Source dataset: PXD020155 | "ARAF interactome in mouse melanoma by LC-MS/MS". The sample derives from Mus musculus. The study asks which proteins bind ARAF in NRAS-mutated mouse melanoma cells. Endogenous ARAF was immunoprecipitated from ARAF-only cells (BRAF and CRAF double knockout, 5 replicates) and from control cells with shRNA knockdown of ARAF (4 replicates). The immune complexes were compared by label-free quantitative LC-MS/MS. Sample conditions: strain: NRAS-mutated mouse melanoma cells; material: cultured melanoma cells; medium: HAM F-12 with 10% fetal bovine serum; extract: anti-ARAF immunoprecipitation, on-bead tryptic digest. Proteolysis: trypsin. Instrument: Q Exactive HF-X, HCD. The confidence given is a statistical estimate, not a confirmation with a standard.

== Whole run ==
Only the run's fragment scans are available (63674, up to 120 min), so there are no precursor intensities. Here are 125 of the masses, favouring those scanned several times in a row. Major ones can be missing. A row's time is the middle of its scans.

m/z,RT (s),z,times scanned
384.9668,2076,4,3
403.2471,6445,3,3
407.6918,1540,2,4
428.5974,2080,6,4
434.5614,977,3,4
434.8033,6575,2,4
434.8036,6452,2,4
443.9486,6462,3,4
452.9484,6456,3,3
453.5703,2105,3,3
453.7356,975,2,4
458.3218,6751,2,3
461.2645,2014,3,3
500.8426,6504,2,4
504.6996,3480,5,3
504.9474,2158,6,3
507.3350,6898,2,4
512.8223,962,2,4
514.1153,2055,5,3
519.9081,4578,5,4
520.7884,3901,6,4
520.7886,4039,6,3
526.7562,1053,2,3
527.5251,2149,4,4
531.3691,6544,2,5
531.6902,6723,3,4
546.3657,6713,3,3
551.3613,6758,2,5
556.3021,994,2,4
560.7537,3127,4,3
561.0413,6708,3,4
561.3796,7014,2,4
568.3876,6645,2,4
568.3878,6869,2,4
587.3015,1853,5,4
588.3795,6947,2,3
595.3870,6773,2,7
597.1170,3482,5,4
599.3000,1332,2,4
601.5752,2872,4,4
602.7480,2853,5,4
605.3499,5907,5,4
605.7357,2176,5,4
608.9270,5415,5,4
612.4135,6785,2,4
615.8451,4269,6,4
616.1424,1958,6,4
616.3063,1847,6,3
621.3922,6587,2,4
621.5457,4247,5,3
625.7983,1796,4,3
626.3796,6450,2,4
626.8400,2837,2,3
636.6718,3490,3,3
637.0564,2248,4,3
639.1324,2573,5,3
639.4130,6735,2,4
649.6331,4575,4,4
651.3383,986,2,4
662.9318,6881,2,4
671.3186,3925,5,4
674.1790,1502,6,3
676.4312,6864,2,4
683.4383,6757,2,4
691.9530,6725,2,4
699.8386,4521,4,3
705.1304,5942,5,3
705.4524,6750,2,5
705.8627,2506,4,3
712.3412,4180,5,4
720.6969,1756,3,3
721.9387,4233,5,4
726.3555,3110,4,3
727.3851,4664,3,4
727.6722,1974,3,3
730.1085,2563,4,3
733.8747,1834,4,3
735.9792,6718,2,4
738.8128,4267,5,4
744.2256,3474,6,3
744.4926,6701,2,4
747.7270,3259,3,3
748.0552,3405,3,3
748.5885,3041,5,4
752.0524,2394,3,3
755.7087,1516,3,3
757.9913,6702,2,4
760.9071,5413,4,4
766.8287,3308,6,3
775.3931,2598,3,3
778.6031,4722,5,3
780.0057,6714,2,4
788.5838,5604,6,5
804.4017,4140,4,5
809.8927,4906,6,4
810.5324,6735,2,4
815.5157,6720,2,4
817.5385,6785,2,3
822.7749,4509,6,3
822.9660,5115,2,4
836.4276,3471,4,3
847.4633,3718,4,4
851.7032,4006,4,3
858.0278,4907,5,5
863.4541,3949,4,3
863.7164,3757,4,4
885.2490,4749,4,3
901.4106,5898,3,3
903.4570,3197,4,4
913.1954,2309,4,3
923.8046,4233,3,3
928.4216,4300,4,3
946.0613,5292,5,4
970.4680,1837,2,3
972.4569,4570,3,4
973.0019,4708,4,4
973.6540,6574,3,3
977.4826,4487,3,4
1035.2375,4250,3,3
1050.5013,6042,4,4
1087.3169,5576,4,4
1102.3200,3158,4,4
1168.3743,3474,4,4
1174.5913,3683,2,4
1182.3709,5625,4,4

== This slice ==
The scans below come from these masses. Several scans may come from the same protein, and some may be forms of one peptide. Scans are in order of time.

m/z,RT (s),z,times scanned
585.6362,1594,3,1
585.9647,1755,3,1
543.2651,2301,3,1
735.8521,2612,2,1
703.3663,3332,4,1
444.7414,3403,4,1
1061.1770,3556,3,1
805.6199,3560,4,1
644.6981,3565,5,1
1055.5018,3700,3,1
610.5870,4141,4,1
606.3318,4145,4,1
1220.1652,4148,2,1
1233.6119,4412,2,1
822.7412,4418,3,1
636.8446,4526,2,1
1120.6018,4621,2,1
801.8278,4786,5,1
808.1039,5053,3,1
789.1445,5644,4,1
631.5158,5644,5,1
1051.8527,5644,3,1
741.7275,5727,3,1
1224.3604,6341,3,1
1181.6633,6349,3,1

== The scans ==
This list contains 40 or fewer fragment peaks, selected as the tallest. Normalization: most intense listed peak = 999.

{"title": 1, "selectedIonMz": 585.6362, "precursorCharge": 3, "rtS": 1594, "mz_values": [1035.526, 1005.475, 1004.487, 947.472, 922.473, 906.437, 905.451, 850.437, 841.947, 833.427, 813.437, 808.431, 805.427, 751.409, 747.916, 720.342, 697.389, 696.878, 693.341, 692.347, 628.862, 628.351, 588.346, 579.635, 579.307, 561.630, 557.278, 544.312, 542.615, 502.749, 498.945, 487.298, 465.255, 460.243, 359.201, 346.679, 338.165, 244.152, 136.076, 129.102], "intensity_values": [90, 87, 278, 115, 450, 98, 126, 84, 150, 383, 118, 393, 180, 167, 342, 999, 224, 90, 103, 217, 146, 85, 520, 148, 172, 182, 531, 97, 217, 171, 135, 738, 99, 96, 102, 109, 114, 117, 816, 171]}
Proposed sequence: RQTNGYLNGYTPSRK, high
Fragment assignments: 487.298 (y4), 244.152 (y4²⁺), 588.346 (y5 +T), 751.409 (y6 +Y), 808.431 (y7 +G), 922.473 (y8 +N), 557.278 (b5), 720.342 (b6 +Y), 833.427 (b7 +L), 947.472 (b8 +N), 1004.487 (b9 +G), 502.749 (b9²⁺), 129.102 (y1-H2O), 905.451 (y8-NH3), 692.347 (a6), 805.427 (a7), 579.635 (precursor-H2O³⁺), 136.076 (imm Y)

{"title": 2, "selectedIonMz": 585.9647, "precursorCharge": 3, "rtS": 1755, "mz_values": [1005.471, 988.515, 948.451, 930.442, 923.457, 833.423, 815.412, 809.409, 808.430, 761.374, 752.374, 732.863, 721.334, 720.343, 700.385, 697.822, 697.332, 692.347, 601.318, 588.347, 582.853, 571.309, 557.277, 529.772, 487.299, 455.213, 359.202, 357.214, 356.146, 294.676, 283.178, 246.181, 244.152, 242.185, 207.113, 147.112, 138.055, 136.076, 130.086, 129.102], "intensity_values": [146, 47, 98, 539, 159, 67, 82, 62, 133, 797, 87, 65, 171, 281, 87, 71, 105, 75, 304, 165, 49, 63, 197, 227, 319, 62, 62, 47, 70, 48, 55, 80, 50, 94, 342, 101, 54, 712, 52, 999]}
Relative to scan 1, the neutral mass is about 0.99 Da heavier. Shared peaks include that scan's b5, b6, b7, y4, y4²⁺, y5 and y7. Moved by the same mass: scan 1's b8 to 948.451, b9 to 1005.471, y8 to 923.457.
Proposed sequence: RQTNGYLN[Deamidated]GYTPSRK, high
Fragment assignments: 147.112 (y1 +K), 487.299 (y4 +PSR), 244.152 (y4²⁺), 588.347 (y5 +T), 294.676 (y5²⁺), 808.430 (y7 +GY), 923.457 (y8 +N[Deamidated]), 557.277 (b5), 720.343 (b6 +Y), 833.423 (b7 +L), 948.451 (b8 +N[Deamidated]), 1005.471 (b9 +G), 129.102 (y1-H2O), 130.086 (y1-NH3), 815.412 (b7-H2O), 930.442 (b8-H2O), 692.347 (a6), 136.076 (imm Y)

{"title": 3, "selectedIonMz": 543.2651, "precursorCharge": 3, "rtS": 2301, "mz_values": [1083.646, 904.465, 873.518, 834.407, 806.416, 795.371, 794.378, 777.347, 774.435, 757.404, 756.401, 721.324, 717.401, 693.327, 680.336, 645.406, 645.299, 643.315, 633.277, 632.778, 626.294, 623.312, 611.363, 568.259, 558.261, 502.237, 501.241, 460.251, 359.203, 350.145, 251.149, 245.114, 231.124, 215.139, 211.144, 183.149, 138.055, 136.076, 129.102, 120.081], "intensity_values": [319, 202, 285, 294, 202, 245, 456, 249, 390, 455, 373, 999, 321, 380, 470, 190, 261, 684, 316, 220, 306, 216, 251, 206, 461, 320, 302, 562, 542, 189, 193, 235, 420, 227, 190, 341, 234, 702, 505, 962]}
Relative to scan 2, the neutral mass is about 128.10 Da lighter. Moved by the same mass: scan 2's y4 to 359.203 (y3 here), y5 to 460.251 (y4 here), y7 to 680.336 (y6 here).
Proposed sequence: RQTN[Deamidated]GYLNGYTPSR, fairly high; else RQ[Deamidated]TNGYLNGYTPSR, very low
The doubt is over which residue is modified.
Fragment assignments (first sequence): 359.203 (y3 +PSR), 460.251 (y4 +T), 623.312 (y5 +Y), 680.336 (y6 +G), 794.378 (y7 +N), 501.241 (b4), 558.261 (b5 +G), 721.324 (b6 +Y), 834.407 (b7 +L), 777.347 (y7-NH3), 626.294 (b11-H2O²⁺), 693.327 (a6), 806.416 (a7), 136.076 (imm Y)

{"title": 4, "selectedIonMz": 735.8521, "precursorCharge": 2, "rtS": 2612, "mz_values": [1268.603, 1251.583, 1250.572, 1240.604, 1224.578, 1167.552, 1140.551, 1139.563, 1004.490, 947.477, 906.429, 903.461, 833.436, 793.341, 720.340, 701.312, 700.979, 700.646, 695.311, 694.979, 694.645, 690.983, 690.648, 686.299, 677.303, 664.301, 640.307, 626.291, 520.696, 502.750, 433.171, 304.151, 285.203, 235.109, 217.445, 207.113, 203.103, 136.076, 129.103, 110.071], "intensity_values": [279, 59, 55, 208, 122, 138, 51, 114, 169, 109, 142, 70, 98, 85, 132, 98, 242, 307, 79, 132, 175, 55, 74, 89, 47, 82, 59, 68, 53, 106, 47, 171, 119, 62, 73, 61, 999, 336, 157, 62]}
Relative to scan 1, this peptide measures about 284.20 Da lighter. The peaks in common include scan 1's b6, b7, b8, b9 and b9²⁺. Shifted by that mass: scan 1's y4 to 203.103 (y2 here), y5 to 304.151 (y3 here).
Proposed sequence: RQTNGYLNGYTPS, high
Fragment assignments: 203.103 (y2 +PS), 304.151 (y3 +T), 720.340 (b6), 833.436 (b7 +L), 947.477 (b8 +N), 1004.490 (b9 +G), 502.750 (b9²⁺), 1167.552 (b10 +Y), 1268.603 (b11 +T), 1251.583 (b11-NH3), 626.291 (b11-NH3²⁺), 1139.563 (a10), 1240.604 (a11), 136.076 (imm Y)

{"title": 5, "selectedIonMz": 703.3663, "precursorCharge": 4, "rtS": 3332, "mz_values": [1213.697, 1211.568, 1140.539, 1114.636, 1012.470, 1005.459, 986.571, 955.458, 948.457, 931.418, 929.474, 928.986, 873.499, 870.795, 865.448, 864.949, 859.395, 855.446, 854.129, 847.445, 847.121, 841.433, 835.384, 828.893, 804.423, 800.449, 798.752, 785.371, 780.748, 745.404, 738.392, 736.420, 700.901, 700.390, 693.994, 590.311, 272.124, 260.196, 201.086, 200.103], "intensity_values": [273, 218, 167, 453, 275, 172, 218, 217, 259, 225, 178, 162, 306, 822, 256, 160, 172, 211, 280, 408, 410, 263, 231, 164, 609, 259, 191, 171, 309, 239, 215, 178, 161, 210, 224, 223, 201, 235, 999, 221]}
Proposed sequence: AEAQAQRAQEEQAWVQLKEQEVLK, high
Fragment assignments: 260.196 (y2 +LK), 745.404 (y6), 873.499 (y7 +K), 986.571 (y8 +L), 1114.636 (y9 +Q), 1213.697 (y10 +V), 700.390 (y11²⁺ +W), 928.986 (y15²⁺), 780.748 (y19³⁺), 804.423 (y20³⁺ +A), 847.121 (y21³⁺ +Q), 870.795 (y22³⁺ +A), 201.086 (b2 +AE), 272.124 (b3 +A), 855.446 (y14-H2O²⁺), 200.103 (int AQ)

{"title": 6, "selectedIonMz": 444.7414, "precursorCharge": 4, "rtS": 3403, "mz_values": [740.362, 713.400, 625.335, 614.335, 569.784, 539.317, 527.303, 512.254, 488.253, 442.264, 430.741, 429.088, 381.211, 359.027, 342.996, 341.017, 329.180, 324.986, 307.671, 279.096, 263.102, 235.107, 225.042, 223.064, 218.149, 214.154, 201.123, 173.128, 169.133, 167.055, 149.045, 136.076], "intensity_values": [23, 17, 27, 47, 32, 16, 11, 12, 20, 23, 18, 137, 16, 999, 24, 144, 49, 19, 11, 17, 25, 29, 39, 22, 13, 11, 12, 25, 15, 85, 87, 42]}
Proposed sequence: TVQIPVYDFVSHSRK, high
Fragment assignments: 527.303 (y4), 614.335 (y5 +S), 307.671 (y5²⁺), 713.400 (y6 +V), 430.741 (y7²⁺ +F), 488.253 (y8²⁺ +D), 569.784 (y9²⁺ +Y), 201.123 (b2 +TV), 329.180 (b3 +Q), 442.264 (b4 +I), 539.317 (b5 +P), 173.128 (a2), 136.076 (imm Y)

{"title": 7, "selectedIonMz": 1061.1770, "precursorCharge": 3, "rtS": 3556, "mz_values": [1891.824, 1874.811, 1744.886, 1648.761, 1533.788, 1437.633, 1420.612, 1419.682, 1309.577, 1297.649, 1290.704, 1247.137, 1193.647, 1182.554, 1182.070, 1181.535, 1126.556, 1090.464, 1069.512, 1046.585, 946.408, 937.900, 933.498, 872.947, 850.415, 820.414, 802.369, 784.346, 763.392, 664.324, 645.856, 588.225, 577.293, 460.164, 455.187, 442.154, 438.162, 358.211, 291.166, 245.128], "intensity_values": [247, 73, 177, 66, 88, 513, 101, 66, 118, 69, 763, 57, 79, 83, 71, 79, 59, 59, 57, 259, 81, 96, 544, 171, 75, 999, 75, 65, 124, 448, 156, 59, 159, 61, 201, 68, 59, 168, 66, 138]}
Proposed sequence: AGDSEQTLQNHQQPNGGEPFLIGVSGGTASGK, high
Fragment assignments: 291.166 (y3 +SGK), 577.293 (y7), 664.324 (y8 +S), 763.392 (y9 +V), 820.414 (y10 +G), 933.498 (y11 +I), 1046.585 (y12 +L), 1193.647 (y13 +F), 1290.704 (y14 +P), 645.856 (y14²⁺), 1533.788 (y17 +GGE), 1744.886 (y19 +PN), 872.947 (y19²⁺), 1126.556 (y23²⁺), 1247.137 (y25²⁺ +LQ), 1297.649 (y26²⁺ +T), 460.164 (b5), 588.225 (b6 +Q), 1309.577 (b12), 1437.633 (b13 +Q), 1891.824 (b18), 946.408 (b18²⁺), 1182.070 (y24-NH3²⁺), 442.154 (b5-H2O), 784.346 (b8-H2O), 1420.612 (b13-NH3), 937.900 (b18-NH3²⁺), 245.128 (int PF), 358.211 (int PFL), 455.187 (int PNGGE)

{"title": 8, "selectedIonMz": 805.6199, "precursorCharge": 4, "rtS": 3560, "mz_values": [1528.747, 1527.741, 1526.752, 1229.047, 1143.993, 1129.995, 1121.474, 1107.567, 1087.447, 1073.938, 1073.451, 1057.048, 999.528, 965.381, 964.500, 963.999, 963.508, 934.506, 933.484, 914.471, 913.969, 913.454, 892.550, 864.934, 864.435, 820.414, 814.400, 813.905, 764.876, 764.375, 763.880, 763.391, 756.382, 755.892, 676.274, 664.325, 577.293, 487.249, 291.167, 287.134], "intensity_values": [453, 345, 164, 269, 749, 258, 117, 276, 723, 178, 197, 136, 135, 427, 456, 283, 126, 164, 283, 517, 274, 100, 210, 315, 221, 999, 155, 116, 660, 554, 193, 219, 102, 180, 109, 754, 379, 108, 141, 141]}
Proposed sequence: AGDSEQTLQNHQQPNGGEPFLIGVSGGTASGK, carrying a calcium ion in place of two protons (+37.947 Da) at an undetermined site, low
Fragment assignments: 291.167 (y3 +SGK), 577.293 (y7), 664.325 (y8 +S), 763.391 (y9 +V), 820.414 (y10 +G), 933.484 (y11 +I), 965.381 (b18²⁺), 1087.447 (b20²⁺ +PF), 1143.993 (b21²⁺ +L), 1229.047 (b23²⁺ +IG), 864.435 (y19-NH3²⁺), 287.134 (int GGTA), 864.934 (y19-NH3²⁺ iso1)

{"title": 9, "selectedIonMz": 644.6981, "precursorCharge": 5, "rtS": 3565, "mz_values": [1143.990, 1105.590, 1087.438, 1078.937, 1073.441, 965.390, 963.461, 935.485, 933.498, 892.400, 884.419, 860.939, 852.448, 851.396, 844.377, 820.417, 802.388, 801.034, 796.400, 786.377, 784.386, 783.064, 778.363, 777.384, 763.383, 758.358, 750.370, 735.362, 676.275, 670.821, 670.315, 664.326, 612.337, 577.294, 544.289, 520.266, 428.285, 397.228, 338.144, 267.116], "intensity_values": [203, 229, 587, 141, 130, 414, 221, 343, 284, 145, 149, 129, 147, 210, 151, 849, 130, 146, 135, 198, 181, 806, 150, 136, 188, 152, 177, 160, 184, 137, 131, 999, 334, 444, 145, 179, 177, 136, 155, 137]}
Proposed sequence: AGDSEQTLQNHQQPNGGEPFLIGVSGGTASGK + a calcium ion in place of two protons (+37.947 Da) (site open), low
Fragment assignments: 520.266 (y6), 577.294 (y7 +G), 664.326 (y8 +S), 763.383 (y9 +V), 820.417 (y10 +G), 933.498 (y11 +I), 786.377 (y17²⁺), 965.390 (b18²⁺), 1087.438 (b20²⁺ +PF), 1143.990 (b21²⁺ +L), 844.377 (b16-H2O²⁺), 1078.937 (b20-NH3²⁺)

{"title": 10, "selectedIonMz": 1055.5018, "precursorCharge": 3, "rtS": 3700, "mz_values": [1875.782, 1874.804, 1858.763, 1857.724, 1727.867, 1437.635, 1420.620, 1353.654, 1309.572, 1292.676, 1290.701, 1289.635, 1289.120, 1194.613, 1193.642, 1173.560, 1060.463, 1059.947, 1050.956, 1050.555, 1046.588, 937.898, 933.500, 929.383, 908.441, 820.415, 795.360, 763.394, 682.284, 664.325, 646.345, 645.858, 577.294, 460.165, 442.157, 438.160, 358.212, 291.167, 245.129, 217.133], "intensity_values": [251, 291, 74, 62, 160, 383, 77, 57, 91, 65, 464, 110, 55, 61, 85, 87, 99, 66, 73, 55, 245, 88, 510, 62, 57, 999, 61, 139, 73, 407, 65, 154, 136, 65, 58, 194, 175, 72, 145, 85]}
Proposed sequence: AGDSEQTLQNHQQPN[Ammonia-loss]GGEPFLIGVSGGTASGK, very low
Fragment assignments: 291.167 (y3 +SGK), 577.294 (y7), 664.325 (y8 +S), 763.394 (y9 +V), 820.415 (y10 +G), 933.500 (y11 +I), 1046.588 (y12 +L), 1193.642 (y13 +F), 1290.701 (y14 +P), 645.858 (y14²⁺), 1727.867 (y19), 1289.120 (y26²⁺), 460.165 (b5), 1309.572 (b12), 1437.635 (b13 +Q), 1874.804 (b18), 937.898 (b18²⁺), 1059.947 (b20²⁺ +PF), 1173.560 (y24-NH3²⁺), 442.157 (b5-H2O), 1420.620 (b13-NH3), 929.383 (b18-NH3²⁺), 1050.956 (b20-H2O²⁺), 217.133 (int PF-CO), 245.129 (int PF), 358.212 (int PFL), 438.160 (int PN[Ammonia-loss]GGE)

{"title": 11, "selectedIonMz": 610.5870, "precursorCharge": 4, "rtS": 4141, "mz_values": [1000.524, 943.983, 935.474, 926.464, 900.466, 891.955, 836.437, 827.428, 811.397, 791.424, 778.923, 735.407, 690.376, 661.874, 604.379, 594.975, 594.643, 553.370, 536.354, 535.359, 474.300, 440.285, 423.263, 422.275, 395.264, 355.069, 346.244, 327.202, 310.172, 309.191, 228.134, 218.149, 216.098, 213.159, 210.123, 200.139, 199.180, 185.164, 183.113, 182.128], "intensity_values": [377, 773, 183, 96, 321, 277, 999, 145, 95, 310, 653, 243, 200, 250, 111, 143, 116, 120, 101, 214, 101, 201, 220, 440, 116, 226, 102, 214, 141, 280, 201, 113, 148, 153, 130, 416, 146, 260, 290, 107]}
Proposed sequence: QVVILSQDSFYRVLTSEQKAK, high
Fragment assignments: 218.149 (y2 +AK), 346.244 (y3 +K), 474.300 (y4 +Q), 690.376 (y6 +SE), 791.424 (y7 +T), 661.874 (y11²⁺), 735.407 (y12²⁺ +F), 778.923 (y13²⁺ +S), 836.437 (y14²⁺ +D), 900.466 (y15²⁺ +Q), 943.983 (y16²⁺ +S), 1000.524 (y17²⁺ +L), 228.134 (b2 +QV), 327.202 (b3 +V), 440.285 (b4 +I), 553.370 (b5 +L), 827.428 (y14-H2O²⁺), 891.955 (y15-NH3²⁺), 935.474 (y16-NH3²⁺), 210.123 (b2-H2O), 309.191 (b3-H2O), 310.172 (b3-NH3), 422.275 (b4-H2O), 423.263 (b4-NH3), 535.359 (b5-H2O), 200.139 (a2), 185.164 (int VI-CO), 213.159 (int VI), 216.098 (int SQ)

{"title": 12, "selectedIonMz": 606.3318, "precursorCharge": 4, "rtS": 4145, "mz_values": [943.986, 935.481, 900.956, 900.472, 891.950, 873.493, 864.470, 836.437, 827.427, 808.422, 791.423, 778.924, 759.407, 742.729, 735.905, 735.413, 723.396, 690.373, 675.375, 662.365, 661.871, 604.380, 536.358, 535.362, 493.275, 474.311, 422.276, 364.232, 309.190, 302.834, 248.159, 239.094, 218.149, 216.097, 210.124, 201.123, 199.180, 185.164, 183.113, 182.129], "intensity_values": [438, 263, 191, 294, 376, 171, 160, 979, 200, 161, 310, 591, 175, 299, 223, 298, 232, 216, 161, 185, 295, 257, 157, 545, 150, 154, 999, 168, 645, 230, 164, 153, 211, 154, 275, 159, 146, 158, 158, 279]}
Against scan 11, this peptide measures about 17.02 Da lighter. The peaks in common include that scan's y6, y7, y11²⁺, y12²⁺, y13²⁺, y14²⁺, y15²⁺ and y16²⁺.
Proposed sequence: [Gln->pyro-Glu]-QVVILSQDSFYRVLTSEQKAK, high
Fragment assignments: 218.149 (y2 +AK), 474.311 (y4 +QK), 690.373 (y6 +SE), 791.423 (y7 +T), 661.871 (y11²⁺), 735.413 (y12²⁺ +F), 778.924 (y13²⁺ +S), 836.437 (y14²⁺ +D), 900.472 (y15²⁺ +Q), 943.986 (y16²⁺ +S), 759.407 (b20³⁺), 201.123 (y2-NH3), 827.427 (y14-H2O²⁺), 891.950 (y15-NH3²⁺), 935.481 (b9-H2O), 183.113 (a2), 216.097 (int SQ)

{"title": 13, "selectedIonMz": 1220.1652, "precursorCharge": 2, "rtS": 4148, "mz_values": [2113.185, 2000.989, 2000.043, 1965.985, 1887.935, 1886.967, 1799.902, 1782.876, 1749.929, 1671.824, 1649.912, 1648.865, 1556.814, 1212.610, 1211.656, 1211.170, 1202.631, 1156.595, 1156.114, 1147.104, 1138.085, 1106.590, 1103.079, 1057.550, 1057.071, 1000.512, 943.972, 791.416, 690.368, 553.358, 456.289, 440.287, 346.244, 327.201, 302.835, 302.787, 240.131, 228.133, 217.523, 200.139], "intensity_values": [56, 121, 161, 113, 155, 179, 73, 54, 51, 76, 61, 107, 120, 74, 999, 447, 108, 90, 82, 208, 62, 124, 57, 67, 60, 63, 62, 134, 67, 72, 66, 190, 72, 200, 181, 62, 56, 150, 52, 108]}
Same neutral mass as scan 11, in a different charge state and at about the same time. Recurring here: that scan's b3, b4, b5, y3, y6, y7, y16²⁺ and y17²⁺.
Proposed sequence: QVVILSQDSFYRVLTSEQKAK, high
Fragment assignments: 346.244 (y3 +KAK), 690.368 (y6 +SEQ), 791.416 (y7 +T), 1556.814 (y13), 1671.824 (y14 +D), 1799.902 (y15 +Q), 1886.967 (y16 +S), 943.972 (y16²⁺), 2000.043 (y17 +L), 1000.512 (y17²⁺), 1057.071 (y18²⁺ +I), 1106.590 (y19²⁺ +V), 1156.114 (y20²⁺ +V), 228.133 (b2 +QV), 327.201 (b3 +V), 440.287 (b4 +I), 553.358 (b5 +L), 1648.865 (b14), 1749.929 (b15 +T), 1965.985 (b17 +SE), 1147.104 (b20²⁺ +QKA), 456.289 (y4-H2O), 1782.876 (y15-NH3), 1103.079 (b19-NH3²⁺), 1138.085 (b20-H2O²⁺), 200.139 (a2), 1211.170 (precursor-H2O²⁺), 1211.656 (precursor-NH3²⁺)

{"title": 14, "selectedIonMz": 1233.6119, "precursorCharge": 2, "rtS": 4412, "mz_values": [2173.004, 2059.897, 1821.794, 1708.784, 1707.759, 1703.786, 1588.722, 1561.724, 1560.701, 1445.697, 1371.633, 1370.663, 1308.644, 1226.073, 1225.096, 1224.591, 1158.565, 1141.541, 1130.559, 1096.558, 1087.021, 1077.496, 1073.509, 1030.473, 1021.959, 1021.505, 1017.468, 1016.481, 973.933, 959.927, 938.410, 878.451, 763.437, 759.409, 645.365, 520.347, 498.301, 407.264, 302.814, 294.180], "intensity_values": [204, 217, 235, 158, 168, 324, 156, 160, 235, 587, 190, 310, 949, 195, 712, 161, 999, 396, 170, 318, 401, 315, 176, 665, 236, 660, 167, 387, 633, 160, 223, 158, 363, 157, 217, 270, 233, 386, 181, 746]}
Proposed sequence: ALKGQFNFDHPDAFDNELIFK, high
Fragment assignments: 294.180 (y2 +FK), 407.264 (y3 +I), 520.347 (y4 +L), 763.437 (y6 +NE), 878.451 (y7 +D), 1096.558 (y9 +AF), 1308.644 (y11 +PD), 1445.697 (y12 +H), 1077.496 (y18²⁺), 1141.541 (y19²⁺ +K), 498.301 (b5), 645.365 (b6 +F), 759.409 (b7 +N), 1021.505 (b9 +FD), 1158.565 (b10 +H), 1703.786 (b15), 973.933 (b17²⁺ +NE), 1030.473 (b18²⁺ +L), 2173.004 (b19 +I), 1087.021 (b19²⁺), 1021.959 (b18-NH3²⁺), 1224.591 (precursor-H2O²⁺), 1225.096 (precursor-NH3²⁺)

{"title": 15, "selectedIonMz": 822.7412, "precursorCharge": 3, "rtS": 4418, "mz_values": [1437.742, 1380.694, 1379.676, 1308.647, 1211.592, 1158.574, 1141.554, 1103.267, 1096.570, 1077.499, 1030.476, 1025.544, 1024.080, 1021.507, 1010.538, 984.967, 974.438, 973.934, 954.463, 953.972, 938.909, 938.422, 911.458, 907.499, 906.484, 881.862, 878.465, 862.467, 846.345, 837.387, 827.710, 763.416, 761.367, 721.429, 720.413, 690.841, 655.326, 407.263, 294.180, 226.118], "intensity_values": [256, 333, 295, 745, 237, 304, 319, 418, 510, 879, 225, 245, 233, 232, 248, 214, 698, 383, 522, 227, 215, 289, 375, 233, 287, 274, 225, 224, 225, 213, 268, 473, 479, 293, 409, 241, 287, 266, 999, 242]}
Same neutral mass as scan 14, at another charge and at about the same time. Recurring here: that scan's b18²⁺, y2, y3, y7, y9, y11, y18²⁺ and y19²⁺.
Proposed sequence: ALKGQFNFDHPDAFDNELIFK, high
Fragment assignments: 294.180 (y2 +FK), 407.263 (y3 +I), 878.465 (y7), 1025.544 (y8 +F), 1096.570 (y9 +A), 1211.592 (y10 +D), 1308.647 (y11 +P), 984.967 (y16²⁺), 1077.499 (y18²⁺ +GQ), 1141.554 (y19²⁺ +K), 761.367 (y19³⁺), 906.484 (b8), 1021.507 (b9 +D), 1158.574 (b10 +H), 973.934 (b17²⁺), 1030.476 (b18²⁺ +L), 974.438 (b17²⁺ iso1)

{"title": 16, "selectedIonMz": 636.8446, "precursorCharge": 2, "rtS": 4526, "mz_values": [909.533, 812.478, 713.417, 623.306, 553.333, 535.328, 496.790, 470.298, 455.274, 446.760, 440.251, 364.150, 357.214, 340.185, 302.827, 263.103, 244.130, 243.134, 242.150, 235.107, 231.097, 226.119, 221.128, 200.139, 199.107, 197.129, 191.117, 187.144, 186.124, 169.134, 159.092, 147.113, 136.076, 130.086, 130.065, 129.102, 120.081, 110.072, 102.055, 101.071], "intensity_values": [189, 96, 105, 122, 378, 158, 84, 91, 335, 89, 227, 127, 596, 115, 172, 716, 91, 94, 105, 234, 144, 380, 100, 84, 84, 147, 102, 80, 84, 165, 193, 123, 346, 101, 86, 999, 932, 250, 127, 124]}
Proposed sequence: FDTPVDKLPQL, high
Fragment assignments: 357.214 (y3 +PQL), 470.298 (y4 +L), 713.417 (y6 +DK), 812.478 (y7 +V), 909.533 (y8 +P), 455.274 (y8²⁺), 263.103 (b2 +FD), 364.150 (b3 +T), 242.150 (y2-H2O), 243.134 (y2-NH3), 340.185 (y3-NH3), 446.760 (y8-NH3²⁺), 496.790 (y9-H2O²⁺), 235.107 (a2), 169.134 (int PV-CO), 197.129 (int PV), 199.107 (int TP), 226.119 (int PQ), 244.130 (int DK), 440.251 (int PVDK), 553.333 (int PVDKL), 101.071 (imm Q), 120.081 (imm F)

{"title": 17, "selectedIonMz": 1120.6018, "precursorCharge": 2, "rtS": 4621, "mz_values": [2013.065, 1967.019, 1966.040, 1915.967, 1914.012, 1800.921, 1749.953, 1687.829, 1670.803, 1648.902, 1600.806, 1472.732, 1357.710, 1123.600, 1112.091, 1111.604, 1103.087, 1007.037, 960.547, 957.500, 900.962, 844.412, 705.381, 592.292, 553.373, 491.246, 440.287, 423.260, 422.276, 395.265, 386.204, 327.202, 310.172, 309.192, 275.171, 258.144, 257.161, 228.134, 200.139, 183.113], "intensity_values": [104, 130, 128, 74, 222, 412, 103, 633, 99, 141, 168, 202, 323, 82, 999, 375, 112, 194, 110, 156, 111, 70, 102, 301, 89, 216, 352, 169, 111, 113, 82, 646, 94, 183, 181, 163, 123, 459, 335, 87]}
Against scan 13, this peptide measures about 199.13 Da lighter. The peaks in common include scan 13's b2, b3, b4 and b15. Moved by the same mass: scan 13's y6 to 491.246 (y4 here), y7 to 592.292 (y5 here), y13 to 1357.710 (y11 here), y15 to 1600.806 (y13 here), y16 to 1687.829 (y14 here).
Proposed sequence: QVVILSQDSFYRVLTSEQK, high
Fragment assignments: 275.171 (y2 +QK), 491.246 (y4 +SE), 592.292 (y5 +T), 705.381 (y6 +L), 960.547 (y8 +RV), 1123.600 (y9 +Y), 1357.710 (y11 +SF), 1472.732 (y12 +D), 1600.806 (y13 +Q), 1687.829 (y14 +S), 844.412 (y14²⁺), 1800.921 (y15 +L), 900.962 (y15²⁺), 1914.012 (y16 +I), 957.500 (y16²⁺), 2013.065 (y17 +V), 1007.037 (y17²⁺), 228.134 (b2 +QV), 327.202 (b3 +V), 440.287 (b4 +I), 553.373 (b5 +L), 1648.902 (b14), 1749.953 (b15 +T), 1966.040 (b17 +SE), 257.161 (y2-H2O), 258.144 (y2-NH3), 386.204 (y3-H2O), 1670.803 (y14-NH3), 309.192 (b3-H2O), 310.172 (b3-NH3), 422.276 (b4-H2O), 423.260 (b4-NH3), 200.139 (a2), 1111.604 (precursor-H2O²⁺), 1112.091 (precursor-NH3²⁺)

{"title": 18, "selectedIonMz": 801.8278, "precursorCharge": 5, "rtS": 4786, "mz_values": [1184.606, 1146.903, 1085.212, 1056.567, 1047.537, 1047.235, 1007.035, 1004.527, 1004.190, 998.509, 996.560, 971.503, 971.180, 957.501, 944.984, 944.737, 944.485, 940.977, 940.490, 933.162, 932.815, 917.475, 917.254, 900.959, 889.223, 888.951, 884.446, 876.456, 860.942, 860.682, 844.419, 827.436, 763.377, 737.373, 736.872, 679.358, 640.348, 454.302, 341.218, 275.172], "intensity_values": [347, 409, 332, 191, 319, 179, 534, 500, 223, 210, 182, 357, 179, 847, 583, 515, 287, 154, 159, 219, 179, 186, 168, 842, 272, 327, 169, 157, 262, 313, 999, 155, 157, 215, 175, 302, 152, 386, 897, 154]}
Against scan 17, the neutral mass is about 1764.91 Da heavier. Shared peaks include that scan's y2, y14²⁺, y15²⁺, y16²⁺ and y17²⁺.
Proposed sequence: IVQLLGQNEVDYHQKQVVILSQDSFYRVLTSEQK, fairly high
Fragment assignments: 275.172 (y2 +QK), 679.358 (y11²⁺), 736.872 (y12²⁺ +D), 844.419 (y14²⁺ +SQ), 900.959 (y15²⁺ +L), 957.501 (y16²⁺ +I), 1007.035 (y17²⁺ +V), 1056.567 (y18²⁺ +V), 1004.190 (y25³⁺), 1085.212 (y27³⁺ +NE), 1146.903 (y29³⁺ +GQ), 1184.606 (y30³⁺ +L), 341.218 (b3 +IVQ), 454.302 (b4 +L), 737.373 (y12²⁺ iso1), 1004.527 (y25³⁺ iso1)

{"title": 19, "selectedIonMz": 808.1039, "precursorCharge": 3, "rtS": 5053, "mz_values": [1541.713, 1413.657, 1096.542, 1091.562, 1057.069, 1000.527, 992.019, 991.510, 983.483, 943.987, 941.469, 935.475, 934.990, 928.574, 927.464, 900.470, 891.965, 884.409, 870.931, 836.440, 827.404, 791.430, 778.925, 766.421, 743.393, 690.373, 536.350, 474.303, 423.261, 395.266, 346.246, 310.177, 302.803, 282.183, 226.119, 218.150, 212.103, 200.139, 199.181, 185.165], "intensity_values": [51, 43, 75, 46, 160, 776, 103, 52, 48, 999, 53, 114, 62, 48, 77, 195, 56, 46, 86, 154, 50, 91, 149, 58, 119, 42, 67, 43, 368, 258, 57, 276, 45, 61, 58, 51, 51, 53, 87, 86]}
The same neutral mass as scan 12, in a different charge state, but 15 min later. Recurring here: scan 12's y2, y4, y6, y7, y13²⁺, y14²⁺, y15²⁺ and y16²⁺.
Proposed sequence: [Gln->pyro-Glu]-QVVILSQDSFYRVLTSEQKAK, high
Fragment assignments: 218.150 (y2 +AK), 346.246 (y3 +K), 474.303 (y4 +Q), 690.373 (y6 +SE), 791.430 (y7 +T), 778.925 (y13²⁺), 836.440 (y14²⁺ +D), 900.470 (y15²⁺ +Q), 943.987 (y16²⁺ +S), 1000.527 (y17²⁺ +L), 1057.069 (y18²⁺ +I), 310.177 (b3 +[Gln->pyro-Glu]-QVV), 423.261 (b4 +I), 536.350 (b5 +L), 200.139 (y2-H2O), 891.965 (y15-NH3²⁺), 992.019 (y17-NH3²⁺), 935.475 (b9-H2O), 282.183 (a3), 395.266 (a4)

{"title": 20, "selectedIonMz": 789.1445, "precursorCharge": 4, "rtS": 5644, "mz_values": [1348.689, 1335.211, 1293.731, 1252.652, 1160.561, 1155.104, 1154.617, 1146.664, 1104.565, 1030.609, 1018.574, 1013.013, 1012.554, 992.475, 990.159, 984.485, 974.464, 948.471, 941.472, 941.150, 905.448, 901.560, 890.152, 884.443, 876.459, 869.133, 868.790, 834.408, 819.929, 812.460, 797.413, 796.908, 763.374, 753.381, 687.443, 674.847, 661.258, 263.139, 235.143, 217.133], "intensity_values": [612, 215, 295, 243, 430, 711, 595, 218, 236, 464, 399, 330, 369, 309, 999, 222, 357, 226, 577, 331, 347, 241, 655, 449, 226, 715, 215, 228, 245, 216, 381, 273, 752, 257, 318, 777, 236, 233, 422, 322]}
Proposed sequence: GQFNFDHPDAFDNELIFKTLKEITEGK, low
Fragment assignments: 1018.574 (y9), 1146.664 (y10 +K), 1293.731 (y11 +F), 1154.617 (y20²⁺), 990.159 (y25³⁺), 941.150 (b24³⁺)

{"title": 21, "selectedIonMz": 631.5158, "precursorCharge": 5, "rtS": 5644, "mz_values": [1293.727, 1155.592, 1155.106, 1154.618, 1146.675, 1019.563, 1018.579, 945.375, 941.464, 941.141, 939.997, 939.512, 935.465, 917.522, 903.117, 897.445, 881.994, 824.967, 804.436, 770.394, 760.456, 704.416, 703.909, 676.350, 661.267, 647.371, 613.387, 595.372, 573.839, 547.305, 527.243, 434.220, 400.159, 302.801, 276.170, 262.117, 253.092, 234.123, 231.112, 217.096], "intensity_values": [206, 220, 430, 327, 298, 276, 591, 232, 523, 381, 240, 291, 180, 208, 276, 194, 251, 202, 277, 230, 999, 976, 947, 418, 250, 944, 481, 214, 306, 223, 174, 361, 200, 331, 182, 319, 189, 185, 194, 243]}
Proposed sequence: GQFNFDHPDAFDNELIFKTLKEITEGK, high
Fragment assignments: 434.220 (y4), 547.305 (y5 +I), 676.350 (y6 +E), 804.436 (y7 +K), 917.522 (y8 +L), 1018.579 (y9 +T), 1146.675 (y10 +K), 573.839 (y10²⁺), 1293.727 (y11 +F), 647.371 (y11²⁺), 703.909 (y12²⁺ +I), 760.456 (y13²⁺ +L), 824.967 (y14²⁺ +E), 881.994 (y15²⁺ +N), 939.512 (y16²⁺ +D), 1154.618 (y20²⁺), 903.117 (y23³⁺ +FDH), 941.141 (b24³⁺), 234.123 (int FN-CO), 253.092 (int DH), 262.117 (int FN), 276.170 (int FK), 400.159 (int FDH), 704.416 (y12²⁺ iso1)

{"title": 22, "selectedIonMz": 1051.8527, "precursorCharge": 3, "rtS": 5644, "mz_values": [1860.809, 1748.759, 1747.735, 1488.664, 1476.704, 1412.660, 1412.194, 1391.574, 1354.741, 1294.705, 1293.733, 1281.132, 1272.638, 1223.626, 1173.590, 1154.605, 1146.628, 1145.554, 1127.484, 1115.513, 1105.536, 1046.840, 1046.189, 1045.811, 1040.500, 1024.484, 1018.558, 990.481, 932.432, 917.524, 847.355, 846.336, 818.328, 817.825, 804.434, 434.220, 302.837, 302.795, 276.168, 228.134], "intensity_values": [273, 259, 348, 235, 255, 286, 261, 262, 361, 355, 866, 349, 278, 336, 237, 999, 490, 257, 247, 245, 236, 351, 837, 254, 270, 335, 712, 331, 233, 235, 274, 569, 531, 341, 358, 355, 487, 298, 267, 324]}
The same neutral mass as scan 21, in a different charge state and at about the same time. Shared peaks include scan 21's y4, y7, y8, y9, y11 and y20²⁺.
Proposed sequence: GQFNFDHPDAFDNELIFKTLKEITEGK, fairly high
Fragment assignments: 434.220 (y4), 804.434 (y7 +KEI), 917.524 (y8 +L), 1018.558 (y9 +T), 1293.733 (y11 +FK), 1154.605 (y20²⁺), 846.336 (b7), 1391.574 (b12), 817.825 (b14²⁺ +NE), 1747.735 (b15 +L), 1860.809 (b16 +I), 1046.189 (precursor-NH3³⁺), 276.168 (int FK), 818.328 (b14²⁺ iso1)

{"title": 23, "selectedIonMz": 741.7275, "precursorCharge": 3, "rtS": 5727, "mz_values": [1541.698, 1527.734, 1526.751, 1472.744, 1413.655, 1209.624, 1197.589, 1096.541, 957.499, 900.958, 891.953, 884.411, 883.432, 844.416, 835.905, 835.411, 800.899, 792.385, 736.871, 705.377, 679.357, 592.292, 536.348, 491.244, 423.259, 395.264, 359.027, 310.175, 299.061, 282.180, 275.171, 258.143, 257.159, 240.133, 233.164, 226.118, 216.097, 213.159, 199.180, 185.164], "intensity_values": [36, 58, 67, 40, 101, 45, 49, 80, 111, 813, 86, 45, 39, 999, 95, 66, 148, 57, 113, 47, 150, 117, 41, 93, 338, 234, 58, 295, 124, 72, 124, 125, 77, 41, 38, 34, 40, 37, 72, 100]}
Compared with scan 17, the neutral mass is about 17.03 Da lighter. Recurring here: that scan's y2, y4, y5, y6, y12, y14²⁺, y15²⁺ and y16²⁺. Moved by the same mass: that scan's b3 to 310.175, b4 to 423.259, b5 to 536.348.
Proposed sequence: [Gln->pyro-Glu]-QVVILSQDSFYRVLTSEQK, high
Fragment assignments: 275.171 (y2 +QK), 491.244 (y4 +SE), 592.292 (y5 +T), 705.377 (y6 +L), 679.357 (y11²⁺), 1472.744 (y12 +D), 736.871 (y12²⁺), 800.899 (y13²⁺ +Q), 844.416 (y14²⁺ +S), 900.958 (y15²⁺ +L), 957.499 (y16²⁺ +I), 310.175 (b3 +[Gln->pyro-Glu]-QVV), 423.259 (b4 +I), 536.348 (b5 +L), 257.159 (y2-H2O), 258.143 (y2-NH3), 792.385 (y13-NH3²⁺), 835.411 (y14-H2O²⁺), 835.905 (y14-NH3²⁺), 891.953 (y15-H2O²⁺), 282.180 (a3), 395.264 (a4), 185.164 (int VI-CO), 213.159 (int VI), 216.097 (int SQ)

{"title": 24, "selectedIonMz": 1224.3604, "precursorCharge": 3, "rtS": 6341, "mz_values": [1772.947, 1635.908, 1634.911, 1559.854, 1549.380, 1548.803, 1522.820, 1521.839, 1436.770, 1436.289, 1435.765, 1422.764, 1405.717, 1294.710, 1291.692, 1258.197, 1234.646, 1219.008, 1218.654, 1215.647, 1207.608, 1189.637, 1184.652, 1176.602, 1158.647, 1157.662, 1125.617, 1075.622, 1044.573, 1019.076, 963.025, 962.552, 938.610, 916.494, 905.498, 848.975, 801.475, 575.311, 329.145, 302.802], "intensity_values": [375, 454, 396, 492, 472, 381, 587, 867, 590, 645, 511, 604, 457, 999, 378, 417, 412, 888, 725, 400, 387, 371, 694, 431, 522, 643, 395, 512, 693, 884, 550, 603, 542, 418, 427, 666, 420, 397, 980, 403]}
Proposed sequence: KYADVIIPRGADNLVAINLIVQHIQDILNGGLSK, fairly high
Fragment assignments: 575.311 (y6), 801.475 (y8 +IL), 916.494 (y9 +D), 1044.573 (y10 +Q), 1157.662 (y11 +I), 1294.710 (y12 +H), 1422.764 (y13 +Q), 1521.839 (y14 +V), 1634.911 (y15 +I), 848.975 (b16²⁺), 905.498 (b17²⁺ +I), 962.552 (b18²⁺ +N), 1019.076 (b19²⁺ +L), 1075.622 (b20²⁺ +I), 1405.717 (y13-NH3), 1635.908 (y15 iso1)

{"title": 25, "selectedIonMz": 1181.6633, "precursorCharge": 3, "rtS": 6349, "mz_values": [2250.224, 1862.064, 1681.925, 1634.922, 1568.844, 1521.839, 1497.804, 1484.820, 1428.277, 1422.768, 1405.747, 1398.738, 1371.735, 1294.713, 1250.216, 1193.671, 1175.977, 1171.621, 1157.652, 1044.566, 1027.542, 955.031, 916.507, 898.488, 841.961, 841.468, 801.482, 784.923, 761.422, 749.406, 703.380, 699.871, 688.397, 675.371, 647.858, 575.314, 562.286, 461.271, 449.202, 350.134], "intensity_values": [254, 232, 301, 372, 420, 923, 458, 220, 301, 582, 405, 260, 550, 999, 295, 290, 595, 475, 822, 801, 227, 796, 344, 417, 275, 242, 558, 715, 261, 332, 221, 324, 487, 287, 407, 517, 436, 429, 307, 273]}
Against scan 24, this peptide measures about 128.09 Da lighter. The peaks in common include scan 24's y8, y9, y10, y11, y12, y13, y14 and y15. Moved by the same mass, divided by the ion's charge: that scan's b16²⁺ to 784.923 (b15²⁺ here), b17²⁺ to 841.468 (b16²⁺ here), b18²⁺ to 898.488 (b17²⁺ here), b19²⁺ to 955.031 (b18²⁺ here).
Proposed sequence: YADVIIPRGADNLVAINLIVQHIQDILNGGLSK, high
Fragment assignments: 461.271 (y5), 575.314 (y6 +N), 688.397 (y7 +L), 801.482 (y8 +I), 916.507 (y9 +D), 1044.566 (y10 +Q), 1157.652 (y11 +I), 1294.713 (y12 +H), 647.858 (y12²⁺), 1422.768 (y13 +Q), 1521.839 (y14 +V), 761.422 (y14²⁺), 1634.922 (y15 +I), 1862.064 (y17 +NL), 350.134 (b3 +YAD), 449.202 (b4 +V), 562.286 (b5 +I), 675.371 (b6 +I), 1398.738 (b13), 699.871 (b13²⁺), 1497.804 (b14 +V), 749.406 (b14²⁺), 1568.844 (b15 +A), 784.923 (b15²⁺), 1681.925 (b16 +I), 841.468 (b16²⁺), 898.488 (b17²⁺ +N), 955.031 (b18²⁺ +L), 1193.671 (b22²⁺), 1250.216 (b23²⁺ +I), 1484.820 (b27²⁺), 1027.542 (y10-NH3), 1405.747 (y13-NH3), 703.380 (y13-NH3²⁺), 1175.977 (precursor-NH3³⁺)

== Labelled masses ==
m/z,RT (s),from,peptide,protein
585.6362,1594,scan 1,RQTNGYLNGYTPSRK,Uck2
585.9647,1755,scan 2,RQTNGYLN[Deamidated]GYTPSRK,Uck2
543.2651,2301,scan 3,RQTN[Deamidated]GYLNGYTPSR (site uncertain),Uck2
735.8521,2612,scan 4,RQTNGYLNGYTPS,Uck2
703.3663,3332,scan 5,AEAQAQRAQEEQAWVQLKEQEVLK,Mrps26
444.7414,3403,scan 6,TVQIPVYDFVSHSRK,Uck2
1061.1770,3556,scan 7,AGDSEQTLQNHQQPNGGEPFLIGVSGGTASGK,Uck2
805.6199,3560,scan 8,"AGDSEQTLQNHQQPNGGEPFLIGVSGGTASGK, carrying a calcium ion in place of two protons (+37.947 Da) at an undetermined site (only a guess)","Uck2, if the peptide is right"
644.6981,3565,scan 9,"AGDSEQTLQNHQQPNGGEPFLIGVSGGTASGK and a calcium ion in place of two protons (+37.947 Da), position not fixed by the fragments (only a guess)","Uck2, if the peptide is right"
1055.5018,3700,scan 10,AGDSEQTLQNHQQPN[Ammonia-loss]GGEPFLIGVSGGTASGK (only a guess),"Uck2, if the peptide is right"
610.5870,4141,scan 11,QVVILSQDSFYRVLTSEQKAK,Uck2
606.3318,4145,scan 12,[Gln->pyro-Glu]-QVVILSQDSFYRVLTSEQKAK,Uck2
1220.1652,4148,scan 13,QVVILSQDSFYRVLTSEQKAK,Uck2
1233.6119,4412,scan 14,ALKGQFNFDHPDAFDNELIFK,Uck2
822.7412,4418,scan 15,ALKGQFNFDHPDAFDNELIFK,Uck2
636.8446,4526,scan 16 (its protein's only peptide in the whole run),FDTPVDKLPQL,Gtf2b (rests on one peptide)
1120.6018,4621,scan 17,QVVILSQDSFYRVLTSEQK,Uck2
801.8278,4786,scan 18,IVQLLGQNEVDYHQKQVVILSQDSFYRVLTSEQK,Uck2
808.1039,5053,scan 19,[Gln->pyro-Glu]-QVVILSQDSFYRVLTSEQKAK,Uck2
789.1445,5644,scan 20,GQFNFDHPDAFDNELIFKTLKEITEGK (uncertain),"Uck2, if the peptide is right"
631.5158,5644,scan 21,GQFNFDHPDAFDNELIFKTLKEITEGK,Uck2
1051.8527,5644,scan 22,GQFNFDHPDAFDNELIFKTLKEITEGK,Uck2
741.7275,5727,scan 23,[Gln->pyro-Glu]-QVVILSQDSFYRVLTSEQK,Uck2
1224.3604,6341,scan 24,KYADVIIPRGADNLVAINLIVQHIQDILNGGLSK,Uck2
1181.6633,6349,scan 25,YADVIIPRGADNLVAINLIVQHIQDILNGGLSK,Uck2

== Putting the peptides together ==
- Scans 1, 2, 3, 4, 6, 7, 11, 12, 13, 14, 15, 17, 18, 19, 21, 22, 23, 24 and 25: 12 peptides of Uridine-cytidine kinase 2 (Uck2, Q99PM9). These scans cover residues 2-33, 40-120 and 202-250 of its 261 residues. Scans 8, 9, 10 and 20 may belong here too.